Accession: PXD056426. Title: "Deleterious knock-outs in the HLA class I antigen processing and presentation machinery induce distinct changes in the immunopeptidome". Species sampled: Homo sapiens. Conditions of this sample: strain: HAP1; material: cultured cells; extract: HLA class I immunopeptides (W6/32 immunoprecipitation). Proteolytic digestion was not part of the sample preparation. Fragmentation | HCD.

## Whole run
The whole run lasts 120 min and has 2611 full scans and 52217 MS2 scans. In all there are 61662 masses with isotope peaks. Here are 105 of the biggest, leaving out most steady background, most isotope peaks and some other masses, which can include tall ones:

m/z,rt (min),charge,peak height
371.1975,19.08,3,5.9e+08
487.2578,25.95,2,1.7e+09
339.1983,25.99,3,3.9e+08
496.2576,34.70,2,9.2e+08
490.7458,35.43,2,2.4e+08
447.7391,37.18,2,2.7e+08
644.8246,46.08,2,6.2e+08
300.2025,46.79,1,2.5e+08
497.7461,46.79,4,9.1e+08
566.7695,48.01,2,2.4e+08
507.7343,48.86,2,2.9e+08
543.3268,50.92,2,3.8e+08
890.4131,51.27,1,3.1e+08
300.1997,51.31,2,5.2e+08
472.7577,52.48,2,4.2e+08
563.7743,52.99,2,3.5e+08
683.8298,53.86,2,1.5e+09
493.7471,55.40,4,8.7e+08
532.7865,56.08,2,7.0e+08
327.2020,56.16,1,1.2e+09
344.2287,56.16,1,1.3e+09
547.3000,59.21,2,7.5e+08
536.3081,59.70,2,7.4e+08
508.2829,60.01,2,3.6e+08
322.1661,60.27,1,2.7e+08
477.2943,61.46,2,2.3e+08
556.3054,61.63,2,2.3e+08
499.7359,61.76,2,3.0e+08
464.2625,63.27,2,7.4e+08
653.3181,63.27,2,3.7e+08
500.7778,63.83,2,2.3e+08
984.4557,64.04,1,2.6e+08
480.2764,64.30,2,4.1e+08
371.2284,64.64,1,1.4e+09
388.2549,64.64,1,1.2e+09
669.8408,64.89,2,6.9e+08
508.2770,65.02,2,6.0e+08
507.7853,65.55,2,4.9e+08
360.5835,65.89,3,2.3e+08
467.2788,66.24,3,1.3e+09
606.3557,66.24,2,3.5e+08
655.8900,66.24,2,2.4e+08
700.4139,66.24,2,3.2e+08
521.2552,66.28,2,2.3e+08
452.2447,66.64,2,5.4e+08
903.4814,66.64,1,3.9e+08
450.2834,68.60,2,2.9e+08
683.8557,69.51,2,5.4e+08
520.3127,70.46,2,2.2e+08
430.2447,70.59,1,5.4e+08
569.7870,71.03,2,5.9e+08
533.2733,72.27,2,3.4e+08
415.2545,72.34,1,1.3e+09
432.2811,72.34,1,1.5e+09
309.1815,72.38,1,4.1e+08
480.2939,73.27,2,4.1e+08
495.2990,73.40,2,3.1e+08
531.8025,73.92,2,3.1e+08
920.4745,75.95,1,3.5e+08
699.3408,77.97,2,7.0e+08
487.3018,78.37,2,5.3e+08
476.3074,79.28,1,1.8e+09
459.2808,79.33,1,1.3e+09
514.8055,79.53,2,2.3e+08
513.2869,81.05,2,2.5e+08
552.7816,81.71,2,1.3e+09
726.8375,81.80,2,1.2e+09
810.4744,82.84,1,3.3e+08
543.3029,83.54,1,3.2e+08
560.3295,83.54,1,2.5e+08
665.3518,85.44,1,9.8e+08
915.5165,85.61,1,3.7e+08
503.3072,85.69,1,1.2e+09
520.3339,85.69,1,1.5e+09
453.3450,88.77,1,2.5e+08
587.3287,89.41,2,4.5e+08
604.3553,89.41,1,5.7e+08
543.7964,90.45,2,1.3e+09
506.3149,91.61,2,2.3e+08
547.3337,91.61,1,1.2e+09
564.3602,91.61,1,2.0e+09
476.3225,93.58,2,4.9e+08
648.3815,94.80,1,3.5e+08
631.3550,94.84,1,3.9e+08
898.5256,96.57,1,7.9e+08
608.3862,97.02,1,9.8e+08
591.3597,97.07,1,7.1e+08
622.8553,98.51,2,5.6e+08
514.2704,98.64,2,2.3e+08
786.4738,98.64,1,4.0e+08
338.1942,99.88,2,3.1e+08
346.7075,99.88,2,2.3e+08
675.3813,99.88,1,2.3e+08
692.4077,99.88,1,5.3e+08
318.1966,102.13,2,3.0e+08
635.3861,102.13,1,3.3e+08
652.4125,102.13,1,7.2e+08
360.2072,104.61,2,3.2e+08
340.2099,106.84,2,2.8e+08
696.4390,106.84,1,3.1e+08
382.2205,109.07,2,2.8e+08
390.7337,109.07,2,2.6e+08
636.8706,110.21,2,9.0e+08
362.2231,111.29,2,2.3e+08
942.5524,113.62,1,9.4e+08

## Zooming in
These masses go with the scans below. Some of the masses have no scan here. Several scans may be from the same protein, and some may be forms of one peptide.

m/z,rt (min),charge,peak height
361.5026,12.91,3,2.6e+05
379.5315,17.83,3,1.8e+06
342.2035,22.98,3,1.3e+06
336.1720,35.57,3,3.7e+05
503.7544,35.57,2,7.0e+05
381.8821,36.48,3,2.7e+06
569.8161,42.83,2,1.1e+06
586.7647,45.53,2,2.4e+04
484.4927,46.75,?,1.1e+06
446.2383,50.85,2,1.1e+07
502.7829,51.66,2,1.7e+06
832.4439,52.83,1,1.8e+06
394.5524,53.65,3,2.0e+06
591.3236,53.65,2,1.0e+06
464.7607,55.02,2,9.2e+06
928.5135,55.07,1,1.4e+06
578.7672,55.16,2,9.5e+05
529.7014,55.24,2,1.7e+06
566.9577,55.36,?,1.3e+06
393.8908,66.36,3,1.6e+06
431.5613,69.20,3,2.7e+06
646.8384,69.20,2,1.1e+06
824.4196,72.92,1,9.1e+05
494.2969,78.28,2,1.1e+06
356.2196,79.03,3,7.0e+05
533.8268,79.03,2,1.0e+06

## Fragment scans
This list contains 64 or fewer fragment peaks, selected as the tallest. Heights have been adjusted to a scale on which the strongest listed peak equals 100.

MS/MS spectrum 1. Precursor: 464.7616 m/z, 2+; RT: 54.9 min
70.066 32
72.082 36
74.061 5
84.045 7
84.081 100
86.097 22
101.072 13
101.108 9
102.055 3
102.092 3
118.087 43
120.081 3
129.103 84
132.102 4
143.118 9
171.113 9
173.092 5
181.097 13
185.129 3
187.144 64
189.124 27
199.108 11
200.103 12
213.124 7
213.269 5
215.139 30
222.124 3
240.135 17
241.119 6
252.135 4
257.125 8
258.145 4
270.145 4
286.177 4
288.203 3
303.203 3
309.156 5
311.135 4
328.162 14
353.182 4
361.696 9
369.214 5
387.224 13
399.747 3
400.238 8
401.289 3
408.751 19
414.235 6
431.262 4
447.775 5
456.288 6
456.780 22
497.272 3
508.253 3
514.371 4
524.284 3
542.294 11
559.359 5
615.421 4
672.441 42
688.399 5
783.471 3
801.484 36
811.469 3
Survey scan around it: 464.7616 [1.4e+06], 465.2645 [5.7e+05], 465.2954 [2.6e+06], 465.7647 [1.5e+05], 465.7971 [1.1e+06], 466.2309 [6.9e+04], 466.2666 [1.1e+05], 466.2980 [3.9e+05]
ID: TLAQQPTAV - 0.99
Protein: Nuclear transcription factor Y subunit gamma (NFYC, Q13952)
Peak annotations: 70.066 [P immonium]; 72.082 [V immonium]; 74.061 [a_1]; 84.045 [Q-NH3 immonium]; 86.097 [L/I immonium]; 101.072 [Q immonium]; 118.087 [y_1]; 171.113 [y_2-H2O]; 187.144 [a_2]; 189.124 [y_2]; 215.139 [b_2]; 252.135 [PTA-H2O internal]; 270.145 [PTA internal]; 286.177 [b_3]; 328.162 [AQQ internal]; 369.214 [y_4-H2O]; 387.224 [y_4]; 414.235 [b_4]; 497.272 [y_5-H2O]; 524.284 [b_5-H2O]; 542.294 [b_5]

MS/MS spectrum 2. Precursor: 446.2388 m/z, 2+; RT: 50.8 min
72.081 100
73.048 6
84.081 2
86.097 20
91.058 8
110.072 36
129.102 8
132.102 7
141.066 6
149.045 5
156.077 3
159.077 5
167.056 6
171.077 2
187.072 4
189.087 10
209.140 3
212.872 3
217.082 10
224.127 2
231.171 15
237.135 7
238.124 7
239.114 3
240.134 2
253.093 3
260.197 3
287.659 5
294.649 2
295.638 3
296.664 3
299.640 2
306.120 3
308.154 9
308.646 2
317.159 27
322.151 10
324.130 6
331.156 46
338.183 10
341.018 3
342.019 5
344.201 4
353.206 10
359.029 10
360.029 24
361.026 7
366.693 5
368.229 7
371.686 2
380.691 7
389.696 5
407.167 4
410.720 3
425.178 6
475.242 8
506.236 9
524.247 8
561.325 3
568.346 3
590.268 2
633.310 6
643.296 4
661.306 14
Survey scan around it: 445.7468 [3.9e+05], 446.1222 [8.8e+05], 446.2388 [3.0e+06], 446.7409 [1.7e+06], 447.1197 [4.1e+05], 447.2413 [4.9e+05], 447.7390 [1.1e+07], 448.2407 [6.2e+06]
ID: ADHTVHVL - 0.99
Protein: Rho GTPase-activating protein 11A (ARHGAP11A, Q6P4F7) (or a close relative)
Peak annotations: 72.081 [V immonium]; 86.097 [L/I immonium]; 110.072 [H immonium]; 132.102 [y_1]; 159.077 [a_2]; 187.072 [b_2]; 209.140 [VH-CO internal]; 231.171 [y_2]; 237.135 [VH internal]; 239.114 [HT internal]; 253.093 [DH internal]; 306.120 [b_3-H2O]; 322.151 [b_6-H2O++]; 324.130 [b_3]; 331.156 [b_6++]; 338.183 [HTV internal]; 344.201 [y_6-H2O++]; 353.206 [y_6++]; 368.229 [y_3]; 371.686 [b_7-H2O++]; 380.691 [b_7++]; 407.167 [b_4-H2O]; 410.720 [y_7++]; 425.178 [b_4]; 475.242 [HTVH internal]; 506.236 [b_5-H2O]; 524.247 [b_5]; 568.346 [y_5]; 633.310 [a_6]; 643.296 [b_6-H2O]; 661.306 [b_6]

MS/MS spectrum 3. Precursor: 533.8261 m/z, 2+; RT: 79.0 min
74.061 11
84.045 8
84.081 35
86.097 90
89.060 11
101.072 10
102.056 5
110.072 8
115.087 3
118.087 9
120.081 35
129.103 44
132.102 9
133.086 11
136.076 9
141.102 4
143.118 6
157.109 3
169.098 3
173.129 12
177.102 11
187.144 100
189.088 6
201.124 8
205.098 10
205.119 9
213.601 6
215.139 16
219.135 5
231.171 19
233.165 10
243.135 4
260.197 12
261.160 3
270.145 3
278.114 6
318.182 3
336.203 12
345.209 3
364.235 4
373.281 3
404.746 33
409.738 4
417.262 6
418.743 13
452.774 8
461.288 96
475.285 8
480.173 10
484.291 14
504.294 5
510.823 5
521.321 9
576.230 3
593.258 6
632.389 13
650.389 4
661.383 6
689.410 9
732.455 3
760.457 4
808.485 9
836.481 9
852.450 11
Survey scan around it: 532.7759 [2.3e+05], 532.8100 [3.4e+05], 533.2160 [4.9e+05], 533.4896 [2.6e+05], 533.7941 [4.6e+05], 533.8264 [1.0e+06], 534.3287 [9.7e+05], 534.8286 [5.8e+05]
ID: RLFSKGFLV - 0.99
Protein: Gem-associated protein 4 (GEMIN4, P57678)
Peak annotations: 84.081 [K-NH3 immonium]; 86.097 [L/I immonium]; 118.087 [y_1]; 120.081 [F immonium]; 231.171 [y_2]; 318.182 [GFL internal]; 336.203 [b_6-H2O++]; 345.209 [b_6++]; 409.738 [b_7-H2O++]; 417.262 [b_3]; 418.743 [b_7++]; 475.285 [b_8++]; 504.294 [b_4]; 632.389 [b_5]; 650.389 [y_6]; 689.410 [b_6]; 808.485 [a_7]; 836.481 [b_7]

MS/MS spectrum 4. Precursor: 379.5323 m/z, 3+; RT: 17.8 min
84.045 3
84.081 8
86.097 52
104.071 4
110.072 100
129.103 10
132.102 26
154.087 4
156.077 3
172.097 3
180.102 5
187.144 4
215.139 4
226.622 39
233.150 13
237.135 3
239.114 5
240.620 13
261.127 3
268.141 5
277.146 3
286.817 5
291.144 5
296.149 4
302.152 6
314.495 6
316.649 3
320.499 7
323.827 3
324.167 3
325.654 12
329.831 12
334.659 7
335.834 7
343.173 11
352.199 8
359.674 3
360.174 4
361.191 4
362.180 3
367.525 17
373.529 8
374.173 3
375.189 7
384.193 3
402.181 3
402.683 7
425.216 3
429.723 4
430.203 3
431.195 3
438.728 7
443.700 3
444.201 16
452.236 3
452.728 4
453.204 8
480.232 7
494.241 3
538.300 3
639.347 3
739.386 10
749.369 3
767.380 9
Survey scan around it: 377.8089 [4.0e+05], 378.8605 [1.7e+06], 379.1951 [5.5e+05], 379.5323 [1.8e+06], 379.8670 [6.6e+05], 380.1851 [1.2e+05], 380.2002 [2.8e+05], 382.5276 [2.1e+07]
ID: REGHTSVHTL - 0.99
Protein: Mitochondrial inner membrane m-AAA protease component paraplegin (SPG7, Q9UQ90)
Peak annotations: 84.045 [E-H2O immonium]; 86.097 [L/I immonium]; 110.072 [H immonium]; 132.102 [y_1]; 215.139 [y_2-H2O]; 233.150 [y_2]; 237.135 [VH internal]; 239.114 [HT internal]; 240.620 [b_4++]; 268.141 [b_2-H2O]; 291.144 [b_5++]; 324.167 [SVH internal]; 325.654 [b_6-H2O++]; 334.659 [b_6++]; 343.173 [b_3]; 352.199 [y_3-H2O]; 373.529 [parent-H2O+++]; 375.189 [b_7-H2O++]; 384.193 [b_7++]; 425.216 [HTSV internal]; 452.236 [a_4]; 452.728 [b_8++]; 480.232 [b_4]; 494.241 [b_9-H2O++]; 538.300 [y_5-H2O]; 639.347 [y_6-H2O]; 739.386 [a_7]; 749.369 [b_7-H2O]; 767.380 [b_7]

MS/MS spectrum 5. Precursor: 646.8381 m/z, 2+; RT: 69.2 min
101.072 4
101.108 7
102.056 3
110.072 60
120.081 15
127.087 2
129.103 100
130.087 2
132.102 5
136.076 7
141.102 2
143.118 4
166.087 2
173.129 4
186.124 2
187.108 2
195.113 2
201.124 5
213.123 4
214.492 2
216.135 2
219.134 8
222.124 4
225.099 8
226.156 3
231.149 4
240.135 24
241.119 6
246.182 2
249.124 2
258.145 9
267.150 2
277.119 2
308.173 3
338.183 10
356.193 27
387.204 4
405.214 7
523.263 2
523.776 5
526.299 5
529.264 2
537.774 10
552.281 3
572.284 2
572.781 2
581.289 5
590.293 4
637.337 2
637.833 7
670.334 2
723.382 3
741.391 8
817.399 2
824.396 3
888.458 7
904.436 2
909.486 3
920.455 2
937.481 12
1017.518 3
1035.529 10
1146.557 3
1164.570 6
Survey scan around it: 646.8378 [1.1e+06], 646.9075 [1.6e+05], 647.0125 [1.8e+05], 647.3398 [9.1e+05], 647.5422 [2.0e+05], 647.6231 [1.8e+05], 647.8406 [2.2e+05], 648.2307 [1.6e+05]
ID: KEFFSQGIHSL - 0.99
Protein: E3 ubiquitin-protein ligase listerin (LTN1, O94822)
Peak annotations: 101.072 [Q immonium]; 101.108 [a_1]; 102.056 [E immonium]; 110.072 [H immonium]; 120.081 [F immonium]; 132.102 [y_1]; 201.124 [y_2-H2O]; 219.134 [y_2]; 225.099 [HS internal]; 240.135 [b_2-H2O]; 241.119 [b_2-NH3]; 249.124 [EF-CO internal]; 258.145 [b_2]; 277.119 [EF internal]; 308.173 [GIH internal]; 338.183 [y_3-H2O]; 356.193 [y_3]; 387.204 [b_3-H2O]; 405.214 [b_3]; 526.299 [y_5]; 529.264 [b_9-NH3++]; 537.774 [b_9++]; 552.281 [b_4]; 572.284 [b_10-H2O++]; 572.781 [b_10-NH3++]; 581.289 [b_10++]; 637.337 [y_6-NH3]; 637.833 [parent-H2O++]; 723.382 [y_7-H2O]; 741.391 [y_7]; 824.396 [b_7]; 888.458 [y_8]; 909.486 [a_8]; 920.455 [b_8-NH3]; 937.481 [b_8]; 1017.518 [y_9-H2O]; 1035.529 [y_9]; 1146.557 [y_10-H2O]; 1164.570 [y_10]

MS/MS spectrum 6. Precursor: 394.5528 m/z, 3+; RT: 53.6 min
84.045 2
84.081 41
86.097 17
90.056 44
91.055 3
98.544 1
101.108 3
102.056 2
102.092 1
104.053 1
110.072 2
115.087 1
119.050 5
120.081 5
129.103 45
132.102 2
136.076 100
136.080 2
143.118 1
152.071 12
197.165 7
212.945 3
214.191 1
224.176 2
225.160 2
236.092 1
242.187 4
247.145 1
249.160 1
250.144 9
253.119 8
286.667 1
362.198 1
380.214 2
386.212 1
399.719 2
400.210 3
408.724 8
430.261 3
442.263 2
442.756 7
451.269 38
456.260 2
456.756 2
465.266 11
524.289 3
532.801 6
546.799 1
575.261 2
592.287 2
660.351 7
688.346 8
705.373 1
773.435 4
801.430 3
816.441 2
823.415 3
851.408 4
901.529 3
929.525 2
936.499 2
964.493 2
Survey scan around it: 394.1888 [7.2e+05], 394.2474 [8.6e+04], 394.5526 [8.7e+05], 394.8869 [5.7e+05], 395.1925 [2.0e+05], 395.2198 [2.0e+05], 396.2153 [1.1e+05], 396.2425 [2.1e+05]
ID: KLTEMRGIYA - 0.98
Protein: Breast carcinoma-amplified sequence 4 (BCAS4, Q8TDM0)
Peak annotations: 84.045 [E-H2O immonium]; 84.081 [K-NH3 immonium]; 86.097 [L/I immonium]; 90.056 [y_1]; 101.108 [a_1]; 102.056 [E immonium]; 104.053 [M immonium]; 136.076 [Y immonium]; 214.191 [a_2]; 224.176 [b_2-H2O]; 225.160 [b_2-NH3]; 242.187 [b_2]; 253.119 [y_2]; 380.214 [b_6++]; 399.719 [b_7-H2O++]; 400.210 [b_7-NH3++]; 408.724 [b_7++]; 456.260 [b_8-H2O++]; 456.756 [b_8-NH3++]; 465.266 [b_8++]; 546.799 [b_9++]; 816.441 [b_7]; 901.529 [a_8]; 929.525 [b_8]

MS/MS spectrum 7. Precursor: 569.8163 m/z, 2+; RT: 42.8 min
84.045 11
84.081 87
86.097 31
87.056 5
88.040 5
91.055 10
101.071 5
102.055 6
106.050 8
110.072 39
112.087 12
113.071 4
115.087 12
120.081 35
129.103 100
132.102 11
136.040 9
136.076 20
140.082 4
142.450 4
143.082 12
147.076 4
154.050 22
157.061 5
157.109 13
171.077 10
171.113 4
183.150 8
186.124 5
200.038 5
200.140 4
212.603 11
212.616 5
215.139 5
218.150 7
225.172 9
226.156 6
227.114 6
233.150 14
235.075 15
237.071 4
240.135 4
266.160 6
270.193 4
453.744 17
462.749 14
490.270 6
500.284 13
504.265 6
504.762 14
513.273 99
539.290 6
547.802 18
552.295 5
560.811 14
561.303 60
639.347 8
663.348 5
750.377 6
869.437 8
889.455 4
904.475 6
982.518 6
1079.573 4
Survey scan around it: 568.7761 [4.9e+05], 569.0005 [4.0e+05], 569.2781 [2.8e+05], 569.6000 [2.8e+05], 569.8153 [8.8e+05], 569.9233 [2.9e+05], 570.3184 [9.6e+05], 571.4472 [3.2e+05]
ID: RLTEYSRTL - 0.99
Protein: T-complex protein 1 subunit delta (CCT4, P50991)
Peak annotations: 84.045 [E-H2O immonium]; 86.097 [L/I immonium]; 102.055 [E immonium]; 112.087 [R-NH3 immonium]; 132.102 [y_1]; 136.076 [Y immonium]; 215.139 [y_2-H2O]; 233.150 [y_2]; 270.193 [b_2]; 453.744 [b_7++]; 500.284 [b_4]; 504.265 [b_8++]; 560.811 [parent-H2O++]; 561.303 [parent-NH3++]; 639.347 [y_5]; 663.348 [b_5]; 750.377 [b_6]; 869.437 [y_7]; 889.455 [b_7-NH3]; 982.518 [y_8]

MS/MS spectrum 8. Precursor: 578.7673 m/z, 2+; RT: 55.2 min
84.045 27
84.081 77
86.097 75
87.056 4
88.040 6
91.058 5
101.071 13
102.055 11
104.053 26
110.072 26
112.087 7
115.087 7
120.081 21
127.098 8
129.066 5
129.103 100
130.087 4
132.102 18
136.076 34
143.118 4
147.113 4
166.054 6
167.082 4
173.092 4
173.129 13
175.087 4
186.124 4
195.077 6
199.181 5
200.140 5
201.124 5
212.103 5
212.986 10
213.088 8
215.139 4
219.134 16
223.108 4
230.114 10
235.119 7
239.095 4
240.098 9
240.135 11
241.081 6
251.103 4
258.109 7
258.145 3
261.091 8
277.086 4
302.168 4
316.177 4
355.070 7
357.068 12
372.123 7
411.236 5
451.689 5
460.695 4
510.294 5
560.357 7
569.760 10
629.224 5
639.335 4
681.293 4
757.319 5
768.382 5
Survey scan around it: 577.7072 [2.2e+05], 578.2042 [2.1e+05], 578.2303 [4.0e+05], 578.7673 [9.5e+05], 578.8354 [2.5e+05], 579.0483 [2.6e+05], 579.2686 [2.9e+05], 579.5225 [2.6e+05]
ID: QEMEEKYSL - 0.99
Protein: Glypican-4 (GPC4, O75487)
Peak annotations: 84.045 [E-H2O immonium]; 84.081 [K-NH3 immonium]; 86.097 [L/I immonium]; 101.071 [a_1]; 102.055 [E immonium]; 104.053 [M immonium]; 132.102 [y_1]; 136.076 [Y immonium]; 201.124 [y_2-H2O]; 219.134 [y_2]; 230.114 [a_2]; 240.098 [b_2-H2O]; 241.081 [b_2-NH3]; 258.109 [b_2]; 372.123 [b_3-NH3]; 460.695 [b_7-H2O++]; 510.294 [y_4]; 569.760 [parent-H2O++]; 629.224 [b_5-H2O]; 639.335 [y_5]; 757.319 [b_6-H2O]; 768.382 [y_6]

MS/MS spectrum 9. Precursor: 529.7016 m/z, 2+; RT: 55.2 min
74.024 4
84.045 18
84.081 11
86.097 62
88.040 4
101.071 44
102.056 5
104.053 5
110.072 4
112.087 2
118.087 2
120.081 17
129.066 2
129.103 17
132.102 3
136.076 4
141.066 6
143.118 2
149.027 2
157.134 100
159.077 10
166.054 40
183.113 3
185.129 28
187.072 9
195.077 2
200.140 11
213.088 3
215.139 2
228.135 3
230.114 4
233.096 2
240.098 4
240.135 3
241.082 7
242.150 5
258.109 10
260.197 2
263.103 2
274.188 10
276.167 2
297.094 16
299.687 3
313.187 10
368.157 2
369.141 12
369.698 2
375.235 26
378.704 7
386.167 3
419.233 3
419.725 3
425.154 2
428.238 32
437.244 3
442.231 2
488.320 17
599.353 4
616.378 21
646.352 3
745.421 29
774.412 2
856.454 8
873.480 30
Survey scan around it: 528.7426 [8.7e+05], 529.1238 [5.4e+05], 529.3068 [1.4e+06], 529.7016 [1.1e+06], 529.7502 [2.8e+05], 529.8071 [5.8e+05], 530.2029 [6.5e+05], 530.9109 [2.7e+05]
ID: GEFDNAGAMM(ox) - 0.85
Protein: Serine/threonine-protein phosphatase PP1-alpha catalytic subunit (PPP1CA, P62136) (or a close relative)
Peak annotations: 84.045 [E-H2O immonium]; 88.040 [D immonium]; 102.056 [E immonium]; 104.053 [M immonium]; 120.081 [F immonium]; 159.077 [a_2]; 166.054 [y_1]; 187.072 [b_2]; 233.096 [y_2-CH4SO]; 297.094 [y_2]; 425.154 [y_4]

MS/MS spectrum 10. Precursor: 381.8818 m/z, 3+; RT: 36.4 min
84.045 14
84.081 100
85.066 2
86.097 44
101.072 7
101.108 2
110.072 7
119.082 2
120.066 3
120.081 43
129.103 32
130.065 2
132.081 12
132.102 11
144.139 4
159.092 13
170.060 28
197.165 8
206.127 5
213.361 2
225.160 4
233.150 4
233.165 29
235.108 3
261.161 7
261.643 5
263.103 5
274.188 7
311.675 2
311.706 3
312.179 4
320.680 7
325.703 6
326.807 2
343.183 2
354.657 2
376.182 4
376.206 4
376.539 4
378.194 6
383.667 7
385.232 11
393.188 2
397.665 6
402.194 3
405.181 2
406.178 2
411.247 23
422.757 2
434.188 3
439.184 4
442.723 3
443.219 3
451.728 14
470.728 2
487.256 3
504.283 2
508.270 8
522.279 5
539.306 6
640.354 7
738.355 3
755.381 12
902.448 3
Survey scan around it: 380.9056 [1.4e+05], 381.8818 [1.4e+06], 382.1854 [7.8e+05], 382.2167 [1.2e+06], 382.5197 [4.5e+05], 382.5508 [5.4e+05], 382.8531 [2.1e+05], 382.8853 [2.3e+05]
ID: KLFDTQHRV - 0.99
Protein: tRNA wybutosine-synthesizing protein 2 homolog (TRMT12, Q53H54)
Peak annotations: 84.045 [Q-NH3 immonium]; 84.081 [K-NH3 immonium]; 86.097 [L/I immonium]; 101.072 [Q immonium]; 101.108 [a_1]; 110.072 [H immonium]; 120.081 [F immonium]; 206.127 [y_3++]; 225.160 [b_2-NH3]; 261.643 [y_4-NH3++]; 274.188 [y_2]; 311.675 [y_5-H2O++]; 320.680 [y_5++]; 376.206 [parent-NH3+++]; 376.539 [parent-NH3+++ 13C]; 378.194 [y_6++]; 411.247 [y_3]; 442.723 [y_7-H2O++]; 443.219 [y_7-NH3++]; 451.728 [y_7++]; 487.256 [b_4-NH3]; 504.283 [b_4]; 508.270 [y_8++]; 522.279 [y_4-NH3]; 539.306 [y_4]; 640.354 [y_5]; 738.355 [y_6-NH3]; 755.381 [y_6]; 902.448 [y_7]

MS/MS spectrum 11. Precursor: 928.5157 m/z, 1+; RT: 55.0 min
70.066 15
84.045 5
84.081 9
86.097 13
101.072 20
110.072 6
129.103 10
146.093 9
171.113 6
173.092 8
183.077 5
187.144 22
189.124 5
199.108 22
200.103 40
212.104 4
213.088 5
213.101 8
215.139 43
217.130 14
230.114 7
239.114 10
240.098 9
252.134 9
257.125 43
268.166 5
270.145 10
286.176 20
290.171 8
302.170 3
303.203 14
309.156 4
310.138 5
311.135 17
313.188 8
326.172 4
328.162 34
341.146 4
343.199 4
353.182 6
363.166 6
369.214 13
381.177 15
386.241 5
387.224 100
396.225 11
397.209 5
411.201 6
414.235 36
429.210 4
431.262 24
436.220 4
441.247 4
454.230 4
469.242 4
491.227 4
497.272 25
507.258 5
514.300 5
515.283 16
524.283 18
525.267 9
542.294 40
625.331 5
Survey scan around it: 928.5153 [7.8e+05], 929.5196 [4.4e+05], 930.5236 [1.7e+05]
Same neutral mass as scan 1, at another charge and at about the same time. Recurring here: scan 1's b_2, b_3, b_4, b_5, y_2 and y_4.
ID: TLAQQPTAV - 0.99
Protein: Nuclear transcription factor Y subunit gamma (NFYC, Q13952)
Peak annotations: 70.066 [P immonium]; 84.045 [Q-NH3 immonium]; 86.097 [L/I immonium]; 101.072 [Q immonium]; 171.113 [y_2-H2O]; 173.092 [TA internal]; 187.144 [a_2]; 189.124 [y_2]; 199.108 [PT internal]; 200.103 [AQ internal]; 215.139 [b_2]; 252.134 [PTA-H2O internal]; 257.125 [QQ internal]; 270.145 [PTA internal]; 286.176 [b_3]; 290.171 [y_3]; 313.188 [LAQ internal]; 328.162 [AQQ internal]; 369.214 [y_4-H2O]; 386.241 [a_4]; 387.224 [y_4]; 396.225 [b_4-H2O]; 397.209 [b_4-NH3]; 414.235 [b_4]; 441.247 [LAQQ internal]; 497.272 [y_5-H2O]; 514.300 [a_5]; 515.283 [y_5]; 524.283 [b_5-H2O]; 525.267 [b_5-NH3]; 542.294 [b_5]; 625.331 [y_6-H2O]

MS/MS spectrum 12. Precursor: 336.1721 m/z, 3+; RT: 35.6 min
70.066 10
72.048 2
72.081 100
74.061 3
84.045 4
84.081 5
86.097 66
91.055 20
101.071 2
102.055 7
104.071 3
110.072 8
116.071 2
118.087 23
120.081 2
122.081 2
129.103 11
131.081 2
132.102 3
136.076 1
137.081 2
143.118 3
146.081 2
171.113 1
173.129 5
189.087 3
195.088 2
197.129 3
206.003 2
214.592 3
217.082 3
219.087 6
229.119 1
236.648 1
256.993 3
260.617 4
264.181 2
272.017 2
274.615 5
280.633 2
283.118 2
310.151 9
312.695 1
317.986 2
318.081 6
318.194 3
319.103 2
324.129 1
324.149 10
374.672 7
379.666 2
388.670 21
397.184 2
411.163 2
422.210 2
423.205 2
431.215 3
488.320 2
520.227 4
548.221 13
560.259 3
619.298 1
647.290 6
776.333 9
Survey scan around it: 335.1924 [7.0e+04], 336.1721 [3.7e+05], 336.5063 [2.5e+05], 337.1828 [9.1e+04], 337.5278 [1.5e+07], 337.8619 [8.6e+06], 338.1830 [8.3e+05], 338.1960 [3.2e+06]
ID: SEHGHVEIV - 0.99
Protein: KN motif and ankyrin repeat domain-containing protein 1 (KANK1, Q14678)
Peak annotations: 72.081 [V immonium]; 84.045 [E-H2O immonium]; 86.097 [L/I immonium]; 102.055 [E immonium]; 110.072 [H immonium]; 118.087 [y_1]; 189.087 [a_2]; 195.088 [HG internal]; 217.082 [b_2]; 229.119 [VE internal]; 274.615 [b_5++]; 324.129 [EHG internal]; 324.149 [b_6++]; 379.666 [b_7-H2O++]; 388.670 [b_7++]; 411.163 [b_4]; 431.215 [HGHV internal]; 520.227 [a_5]; 548.221 [b_5]; 619.298 [a_6]; 647.290 [b_6]; 776.333 [b_7]

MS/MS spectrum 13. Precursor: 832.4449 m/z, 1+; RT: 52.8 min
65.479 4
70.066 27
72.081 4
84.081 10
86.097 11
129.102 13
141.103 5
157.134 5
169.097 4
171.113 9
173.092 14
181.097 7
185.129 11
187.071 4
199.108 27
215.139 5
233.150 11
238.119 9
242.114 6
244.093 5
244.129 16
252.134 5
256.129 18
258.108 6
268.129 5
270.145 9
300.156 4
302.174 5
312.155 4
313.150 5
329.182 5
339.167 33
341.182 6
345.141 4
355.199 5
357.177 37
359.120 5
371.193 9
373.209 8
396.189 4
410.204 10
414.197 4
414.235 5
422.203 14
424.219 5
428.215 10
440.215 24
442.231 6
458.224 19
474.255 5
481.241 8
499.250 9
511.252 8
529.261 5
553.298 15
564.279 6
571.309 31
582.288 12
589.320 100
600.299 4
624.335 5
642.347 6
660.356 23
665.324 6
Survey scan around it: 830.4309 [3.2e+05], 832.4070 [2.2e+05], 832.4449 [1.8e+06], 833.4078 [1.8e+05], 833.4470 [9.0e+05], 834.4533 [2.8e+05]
ID: TAAPTGTTI - 0.99
Protein: Nuclear pore complex protein Nup98-Nup96 (NUP98, P52948)
Peak annotations: 70.066 [P immonium]; 86.097 [L/I immonium]; 141.103 [AP-CO internal]; 169.097 [AP internal]; 171.113 [PT-CO internal]; 173.092 [b_2]; 181.097 [PT-H2O internal]; 199.108 [PT internal]; 215.139 [y_2-H2O]; 233.150 [y_2]; 238.119 [PTG-H2O internal]; 244.129 [b_3]; 252.134 [APT-H2O internal]; 256.129 [PTG internal]; 270.145 [APT internal]; 341.182 [b_4]; 357.177 [PTGT internal]; 373.209 [y_4-H2O]; 414.235 [a_5]; 424.219 [b_5-H2O]; 442.231 [b_5]; 458.224 [PTGTT internal]; 474.255 [y_5-H2O]; 481.241 [b_6-H2O]; 499.250 [b_6]; 571.309 [y_6-H2O]; 582.288 [b_7-H2O]; 589.320 [y_6]; 600.299 [b_7]; 642.347 [y_7-H2O]; 660.356 [y_7]

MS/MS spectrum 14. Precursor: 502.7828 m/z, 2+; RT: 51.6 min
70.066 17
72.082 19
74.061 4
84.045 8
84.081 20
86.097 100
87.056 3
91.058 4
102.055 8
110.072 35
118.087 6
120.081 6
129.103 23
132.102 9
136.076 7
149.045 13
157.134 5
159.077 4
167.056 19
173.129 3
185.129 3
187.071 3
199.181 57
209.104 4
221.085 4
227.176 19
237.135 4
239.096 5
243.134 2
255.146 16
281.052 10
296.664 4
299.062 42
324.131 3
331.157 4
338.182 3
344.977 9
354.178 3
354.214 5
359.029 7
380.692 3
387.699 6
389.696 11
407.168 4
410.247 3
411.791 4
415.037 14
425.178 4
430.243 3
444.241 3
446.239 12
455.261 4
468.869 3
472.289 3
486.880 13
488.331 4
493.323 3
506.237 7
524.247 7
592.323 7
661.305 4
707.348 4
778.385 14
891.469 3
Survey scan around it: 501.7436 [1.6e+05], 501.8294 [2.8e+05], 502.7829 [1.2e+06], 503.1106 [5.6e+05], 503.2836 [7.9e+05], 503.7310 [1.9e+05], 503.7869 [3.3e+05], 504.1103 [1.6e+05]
ID: LLADHTVHV - 0.99
Protein: Rho GTPase-activating protein 11A (ARHGAP11A, Q6P4F7) (or a close relative)
Peak annotations: 72.082 [V immonium]; 74.061 [T immonium]; 86.097 [L/I immonium]; 110.072 [H immonium]; 118.087 [y_1]; 157.134 [LA-CO internal]; 159.077 [AD-CO internal]; 185.129 [LA internal]; 187.071 [AD internal]; 199.181 [a_2]; 227.176 [b_2]; 237.135 [y_2-H2O]; 255.146 [y_2]; 296.664 [y_5++]; 324.131 [ADH internal]; 338.182 [HTV internal]; 354.178 [y_6++]; 354.214 [y_3]; 380.692 [y_7-H2O++]; 389.696 [y_7++]; 425.178 [ADHT internal]; 444.241 [b_8++]; 446.239 [y_8++]; 455.261 [y_4]; 592.323 [y_5]; 707.348 [y_6]; 778.385 [y_7]; 891.469 [y_8]

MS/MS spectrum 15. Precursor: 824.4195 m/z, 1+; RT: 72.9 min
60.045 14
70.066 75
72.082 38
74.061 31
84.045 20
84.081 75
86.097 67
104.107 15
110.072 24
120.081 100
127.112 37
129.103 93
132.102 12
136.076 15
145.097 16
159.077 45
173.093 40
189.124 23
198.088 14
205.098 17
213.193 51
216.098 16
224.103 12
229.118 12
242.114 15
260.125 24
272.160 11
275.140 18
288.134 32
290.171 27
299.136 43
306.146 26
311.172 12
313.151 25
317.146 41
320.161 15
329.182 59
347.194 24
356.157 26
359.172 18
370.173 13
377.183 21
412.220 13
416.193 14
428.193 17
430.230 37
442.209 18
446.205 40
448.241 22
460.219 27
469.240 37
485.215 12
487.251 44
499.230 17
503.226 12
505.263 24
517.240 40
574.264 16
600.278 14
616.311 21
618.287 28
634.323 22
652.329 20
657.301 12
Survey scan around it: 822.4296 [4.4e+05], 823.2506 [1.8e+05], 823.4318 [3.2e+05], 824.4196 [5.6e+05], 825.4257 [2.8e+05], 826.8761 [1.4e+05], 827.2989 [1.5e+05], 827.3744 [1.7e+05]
ID: TAFGTGTGL - 0.99
Protein: Nuclear pore complex protein Nup98-Nup96 (NUP98, P52948)
Peak annotations: 74.061 [a_1]; 86.097 [L/I immonium]; 120.081 [F immonium]; 132.102 [y_1]; 145.097 [a_2]; 173.093 [b_2]; 189.124 [y_2]; 198.088 [GTG-H2O internal]; 216.098 [GTG internal]; 242.114 [TGT-H2O internal]; 260.125 [TGT internal]; 272.160 [y_3-H2O]; 288.134 [FGT-H2O internal]; 290.171 [y_3]; 306.146 [FGT internal]; 317.146 [GTGT internal]; 320.161 [b_3]; 329.182 [y_4-H2O]; 347.194 [y_4]; 359.172 [b_4-H2O]; 377.183 [b_4]; 430.230 [y_5-H2O]; 448.241 [y_5]; 460.219 [b_5-H2O]; 487.251 [y_6-H2O]; 505.263 [y_6]; 517.240 [b_6-H2O]; 618.287 [b_7-H2O]; 634.323 [y_7-H2O]; 652.329 [y_7]

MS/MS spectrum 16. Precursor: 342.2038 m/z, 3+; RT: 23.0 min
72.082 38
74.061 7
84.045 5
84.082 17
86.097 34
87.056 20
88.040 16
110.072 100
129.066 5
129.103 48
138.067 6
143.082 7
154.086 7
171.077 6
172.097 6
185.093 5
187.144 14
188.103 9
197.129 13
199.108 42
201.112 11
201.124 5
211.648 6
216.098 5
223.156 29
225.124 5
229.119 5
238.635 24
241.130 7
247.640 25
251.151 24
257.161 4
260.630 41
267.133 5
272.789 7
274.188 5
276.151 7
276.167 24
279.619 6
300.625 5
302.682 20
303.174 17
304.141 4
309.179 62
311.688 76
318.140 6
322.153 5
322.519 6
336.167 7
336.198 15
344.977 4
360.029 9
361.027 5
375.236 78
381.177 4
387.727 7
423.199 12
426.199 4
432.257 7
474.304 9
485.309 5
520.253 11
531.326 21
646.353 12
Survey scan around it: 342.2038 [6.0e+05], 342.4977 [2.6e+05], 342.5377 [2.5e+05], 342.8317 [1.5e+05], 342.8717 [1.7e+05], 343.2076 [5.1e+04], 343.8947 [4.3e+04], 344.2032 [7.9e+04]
ID: HIKDGVTRV - 0.99
Protein: Kinesin-like protein KIF1C (KIF1C, O43896)
Peak annotations: 72.082 [V immonium]; 74.061 [T immonium]; 84.082 [K-NH3 immonium]; 86.097 [L/I immonium]; 88.040 [D immonium]; 110.072 [H immonium]; 201.124 [VT internal]; 223.156 [a_2]; 238.635 [b_4-H2O++]; 247.640 [b_4++]; 251.151 [b_2]; 257.161 [y_2-NH3]; 274.188 [y_2]; 276.151 [b_5++]; 336.198 [parent-H2O+++]; 375.236 [y_3]; 387.727 [y_7++]; 474.304 [y_4]; 531.326 [y_5]; 646.353 [y_6]

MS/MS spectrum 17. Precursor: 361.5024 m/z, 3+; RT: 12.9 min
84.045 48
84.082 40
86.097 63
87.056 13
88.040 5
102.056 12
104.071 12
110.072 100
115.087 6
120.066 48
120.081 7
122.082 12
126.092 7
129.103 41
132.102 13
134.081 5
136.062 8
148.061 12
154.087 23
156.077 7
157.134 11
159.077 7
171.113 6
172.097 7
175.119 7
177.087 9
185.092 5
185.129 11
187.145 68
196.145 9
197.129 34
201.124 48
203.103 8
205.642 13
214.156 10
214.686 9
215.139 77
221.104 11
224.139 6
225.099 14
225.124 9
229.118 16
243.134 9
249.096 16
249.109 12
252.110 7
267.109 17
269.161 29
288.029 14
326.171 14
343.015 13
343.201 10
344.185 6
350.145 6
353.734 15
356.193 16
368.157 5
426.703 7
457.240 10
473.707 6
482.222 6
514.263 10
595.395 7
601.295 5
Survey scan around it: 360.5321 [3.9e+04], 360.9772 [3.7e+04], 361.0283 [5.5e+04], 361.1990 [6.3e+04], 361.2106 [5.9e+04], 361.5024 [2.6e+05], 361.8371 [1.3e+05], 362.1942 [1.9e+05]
ID: TEHNSGTSHL - 0.99
Protein: Tastin (TROAP, Q12815)
Peak annotations: 84.045 [E-H2O immonium]; 86.097 [L/I immonium]; 87.056 [N immonium]; 102.056 [E immonium]; 110.072 [H immonium]; 132.102 [y_1]; 203.103 [a_2]; 269.161 [y_2]; 350.145 [b_3-H2O]; 356.193 [y_3]; 368.157 [b_3]; 426.703 [y_8++]; 457.240 [y_4]; 482.222 [y_9-H2O++]; 514.263 [y_5]; 601.295 [y_6]

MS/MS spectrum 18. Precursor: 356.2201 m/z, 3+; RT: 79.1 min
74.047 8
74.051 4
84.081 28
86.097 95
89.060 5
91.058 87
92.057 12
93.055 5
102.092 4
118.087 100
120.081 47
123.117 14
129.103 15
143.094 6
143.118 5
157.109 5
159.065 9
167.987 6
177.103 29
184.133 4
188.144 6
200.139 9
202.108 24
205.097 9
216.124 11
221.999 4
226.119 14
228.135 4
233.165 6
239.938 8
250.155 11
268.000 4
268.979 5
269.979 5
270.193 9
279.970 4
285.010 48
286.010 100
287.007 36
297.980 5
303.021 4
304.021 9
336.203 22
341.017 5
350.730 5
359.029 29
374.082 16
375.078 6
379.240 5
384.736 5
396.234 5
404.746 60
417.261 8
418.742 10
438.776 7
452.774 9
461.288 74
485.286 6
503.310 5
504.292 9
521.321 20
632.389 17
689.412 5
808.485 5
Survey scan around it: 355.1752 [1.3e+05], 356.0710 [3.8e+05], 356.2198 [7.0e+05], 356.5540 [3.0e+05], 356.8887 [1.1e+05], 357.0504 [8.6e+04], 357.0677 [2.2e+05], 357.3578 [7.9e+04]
Same neutral mass as scan 3, in a different charge state and at about the same time. Shared peaks include scan 3's b_3, b_4, b_5, b_6, b_7++ and y_1.
ID: RLFSKGFLV - 0.99
Protein: Gem-associated protein 4 (GEMIN4, P57678)
Peak annotations: 84.081 [K-NH3 immonium]; 86.097 [L/I immonium]; 118.087 [y_1]; 120.081 [F immonium]; 270.193 [b_2]; 336.203 [b_6-H2O++]; 417.261 [b_3]; 418.742 [b_7++]; 504.292 [b_4]; 632.389 [b_5]; 689.412 [b_6]

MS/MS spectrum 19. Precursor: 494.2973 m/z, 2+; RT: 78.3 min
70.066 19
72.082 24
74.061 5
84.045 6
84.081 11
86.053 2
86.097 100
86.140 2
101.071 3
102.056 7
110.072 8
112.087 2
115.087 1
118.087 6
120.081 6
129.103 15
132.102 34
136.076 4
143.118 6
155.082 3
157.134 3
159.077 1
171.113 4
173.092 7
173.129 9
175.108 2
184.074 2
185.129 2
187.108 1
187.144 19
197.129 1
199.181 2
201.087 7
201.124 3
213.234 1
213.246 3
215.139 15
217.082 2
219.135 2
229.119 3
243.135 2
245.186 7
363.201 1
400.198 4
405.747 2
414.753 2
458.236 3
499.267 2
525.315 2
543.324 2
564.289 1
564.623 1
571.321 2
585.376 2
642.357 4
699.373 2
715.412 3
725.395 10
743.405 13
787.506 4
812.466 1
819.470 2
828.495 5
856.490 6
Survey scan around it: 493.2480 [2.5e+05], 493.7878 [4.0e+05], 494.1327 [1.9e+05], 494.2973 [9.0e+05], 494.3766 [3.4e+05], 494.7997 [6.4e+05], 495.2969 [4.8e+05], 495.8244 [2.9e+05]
ID: AETRIATLL - 0.99
Protein: tRNA wybutosine-synthesizing protein 2 homolog (TRMT12, Q53H54)
Peak annotations: 74.061 [T immonium]; 84.045 [E-H2O immonium]; 86.097 [L/I immonium]; 102.056 [E immonium]; 112.087 [R-NH3 immonium]; 132.102 [y_1]; 157.134 [IA-CO internal]; 173.092 [a_2]; 185.129 [IA internal]; 187.144 [TL-CO internal]; 197.129 [TL-H2O internal]; 201.087 [b_2]; 215.139 [TL internal]; 245.186 [y_2]; 363.201 [b_7-H2O++]; 458.236 [b_4]; 543.324 [a_5]; 571.321 [b_5]; 642.357 [b_6]; 715.412 [a_7]; 725.395 [b_7-H2O]; 743.405 [b_7]; 787.506 [y_7]; 828.495 [a_8]; 856.490 [b_8]

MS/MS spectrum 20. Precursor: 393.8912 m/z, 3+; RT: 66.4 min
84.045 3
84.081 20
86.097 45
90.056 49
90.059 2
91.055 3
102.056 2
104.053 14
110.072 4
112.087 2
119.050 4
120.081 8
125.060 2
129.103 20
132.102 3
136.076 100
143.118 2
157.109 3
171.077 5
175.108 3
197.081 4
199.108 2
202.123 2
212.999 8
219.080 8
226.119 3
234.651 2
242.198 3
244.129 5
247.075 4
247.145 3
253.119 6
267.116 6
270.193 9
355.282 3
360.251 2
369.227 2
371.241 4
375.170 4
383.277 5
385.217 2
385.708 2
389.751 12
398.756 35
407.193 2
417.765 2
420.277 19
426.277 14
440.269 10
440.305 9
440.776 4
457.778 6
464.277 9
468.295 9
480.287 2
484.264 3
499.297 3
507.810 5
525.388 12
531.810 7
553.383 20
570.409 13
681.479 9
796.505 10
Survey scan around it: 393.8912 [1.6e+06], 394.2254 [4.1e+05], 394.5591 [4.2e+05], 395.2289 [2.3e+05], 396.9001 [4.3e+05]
ID: RLIGIKDMYA - 0.99
Protein: Small ribosomal subunit protein uS5m (MRPS5, P82675)
Peak annotations: 84.081 [K-NH3 immonium]; 86.097 [L/I immonium]; 90.056 [y_1]; 104.053 [M immonium]; 112.087 [R-NH3 immonium]; 136.076 [Y immonium]; 219.080 [DM-CO internal]; 242.198 [a_2]; 244.129 [KD internal]; 247.075 [DM internal]; 253.119 [y_2]; 270.193 [b_2]; 355.282 [a_3]; 375.170 [KDM internal]; 383.277 [b_3]; 389.751 [b_7-H2O++]; 398.756 [b_7++]; 464.277 [b_8++]; 525.388 [a_5]; 553.383 [b_5]; 681.479 [b_6]; 796.505 [b_7]

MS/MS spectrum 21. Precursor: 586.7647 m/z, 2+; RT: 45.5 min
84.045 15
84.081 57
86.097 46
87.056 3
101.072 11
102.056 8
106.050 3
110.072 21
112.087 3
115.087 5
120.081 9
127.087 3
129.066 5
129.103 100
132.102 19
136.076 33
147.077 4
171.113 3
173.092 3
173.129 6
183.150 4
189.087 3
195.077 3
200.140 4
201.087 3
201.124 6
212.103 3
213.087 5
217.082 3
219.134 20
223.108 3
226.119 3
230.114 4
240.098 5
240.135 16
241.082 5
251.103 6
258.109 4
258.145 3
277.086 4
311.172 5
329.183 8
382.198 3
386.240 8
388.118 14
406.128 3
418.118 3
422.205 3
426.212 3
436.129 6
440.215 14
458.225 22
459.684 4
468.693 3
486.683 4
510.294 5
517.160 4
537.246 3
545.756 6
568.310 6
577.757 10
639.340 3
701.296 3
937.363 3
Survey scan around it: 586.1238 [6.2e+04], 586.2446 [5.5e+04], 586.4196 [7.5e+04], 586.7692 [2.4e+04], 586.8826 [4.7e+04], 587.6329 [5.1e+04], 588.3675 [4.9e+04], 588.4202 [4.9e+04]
Against scan 8, this peptide measures about 15.99 Da heavier. The peaks in common include that scan's b_2, y_1, y_2, y_4 and y_5.
ID: QEM(ox)EEKYSL - 0.99
Protein: Glypican-4 (GPC4, O75487)
Peak annotations: 84.045 [E-H2O immonium]; 84.081 [K-NH3 immonium]; 86.097 [L/I immonium]; 101.072 [a_1]; 102.056 [E immonium]; 132.102 [y_1]; 136.076 [Y immonium]; 201.124 [y_2-H2O]; 219.134 [y_2]; 230.114 [a_2]; 240.098 [b_2-H2O]; 241.082 [b_2-NH3]; 258.109 [b_2]; 382.198 [y_3]; 388.118 [b_3-NH3]; 406.128 [EM(ox)E internal]; 468.693 [b_7-H2O++]; 510.294 [y_4]; 517.160 [b_4-NH3]; 577.757 [parent-H2O++]; 639.340 [y_5]; 937.363 [b_7-NH3]

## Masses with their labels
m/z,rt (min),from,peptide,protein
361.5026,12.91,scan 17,TEHNSGTSHL,TROAP
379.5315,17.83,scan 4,REGHTSVHTL,SPG7
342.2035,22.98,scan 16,HIKDGVTRV,KIF1C
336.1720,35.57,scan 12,SEHGHVEIV,KANK1
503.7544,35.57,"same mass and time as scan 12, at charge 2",SEHGHVEIV,KANK1
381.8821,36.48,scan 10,KLFDTQHRV,TRMT12
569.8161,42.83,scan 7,RLTEYSRTL,CCT4
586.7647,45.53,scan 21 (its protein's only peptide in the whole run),QEM(ox)EEKYSL,GPC4 (rests on one peptide)
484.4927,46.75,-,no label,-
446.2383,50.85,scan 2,ADHTVHVL,ARHGAP11A (or a close relative)
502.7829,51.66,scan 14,LLADHTVHV,ARHGAP11A (or a close relative)
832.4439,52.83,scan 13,TAAPTGTTI,NUP98
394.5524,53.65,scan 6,KLTEMRGIYA,BCAS4
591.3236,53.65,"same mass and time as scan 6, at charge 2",KLTEMRGIYA,BCAS4
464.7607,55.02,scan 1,TLAQQPTAV,NFYC
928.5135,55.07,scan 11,TLAQQPTAV,NFYC
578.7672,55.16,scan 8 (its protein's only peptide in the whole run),QEMEEKYSL,GPC4 (rests on one peptide)
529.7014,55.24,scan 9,GEFDNAGAMM(ox),PPP1CA (or a close relative)
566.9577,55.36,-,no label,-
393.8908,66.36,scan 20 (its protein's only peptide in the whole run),RLIGIKDMYA,MRPS5 (rests on one peptide)
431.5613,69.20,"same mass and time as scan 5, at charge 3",KEFFSQGIHSL,LTN1
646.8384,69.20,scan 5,KEFFSQGIHSL,LTN1
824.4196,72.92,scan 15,TAFGTGTGL,NUP98
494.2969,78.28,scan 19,AETRIATLL,TRMT12
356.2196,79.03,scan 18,RLFSKGFLV,GEMIN4
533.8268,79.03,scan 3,RLFSKGFLV,GEMIN4

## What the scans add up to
- Scans 2 and 14: 2 peptides of Rho GTPase-activating protein 11A (ARHGAP11A, Q6P4F7). These scans cover residues 162-171 of its 1023 residues. Each could also come from a close relative.
- Scans 10 and 19: 2 peptides of tRNA wybutosine-synthesizing protein 2 homolog (TRMT12, Q53H54). These scans cover residues 41-49 and 399-407 of its 448 residues.
- Scans 13 and 15: 2 peptides of Nuclear pore complex protein Nup98-Nup96 (NUP98, P52948). These scans cover residues 154-162 and 341-349 of its 1817 residues.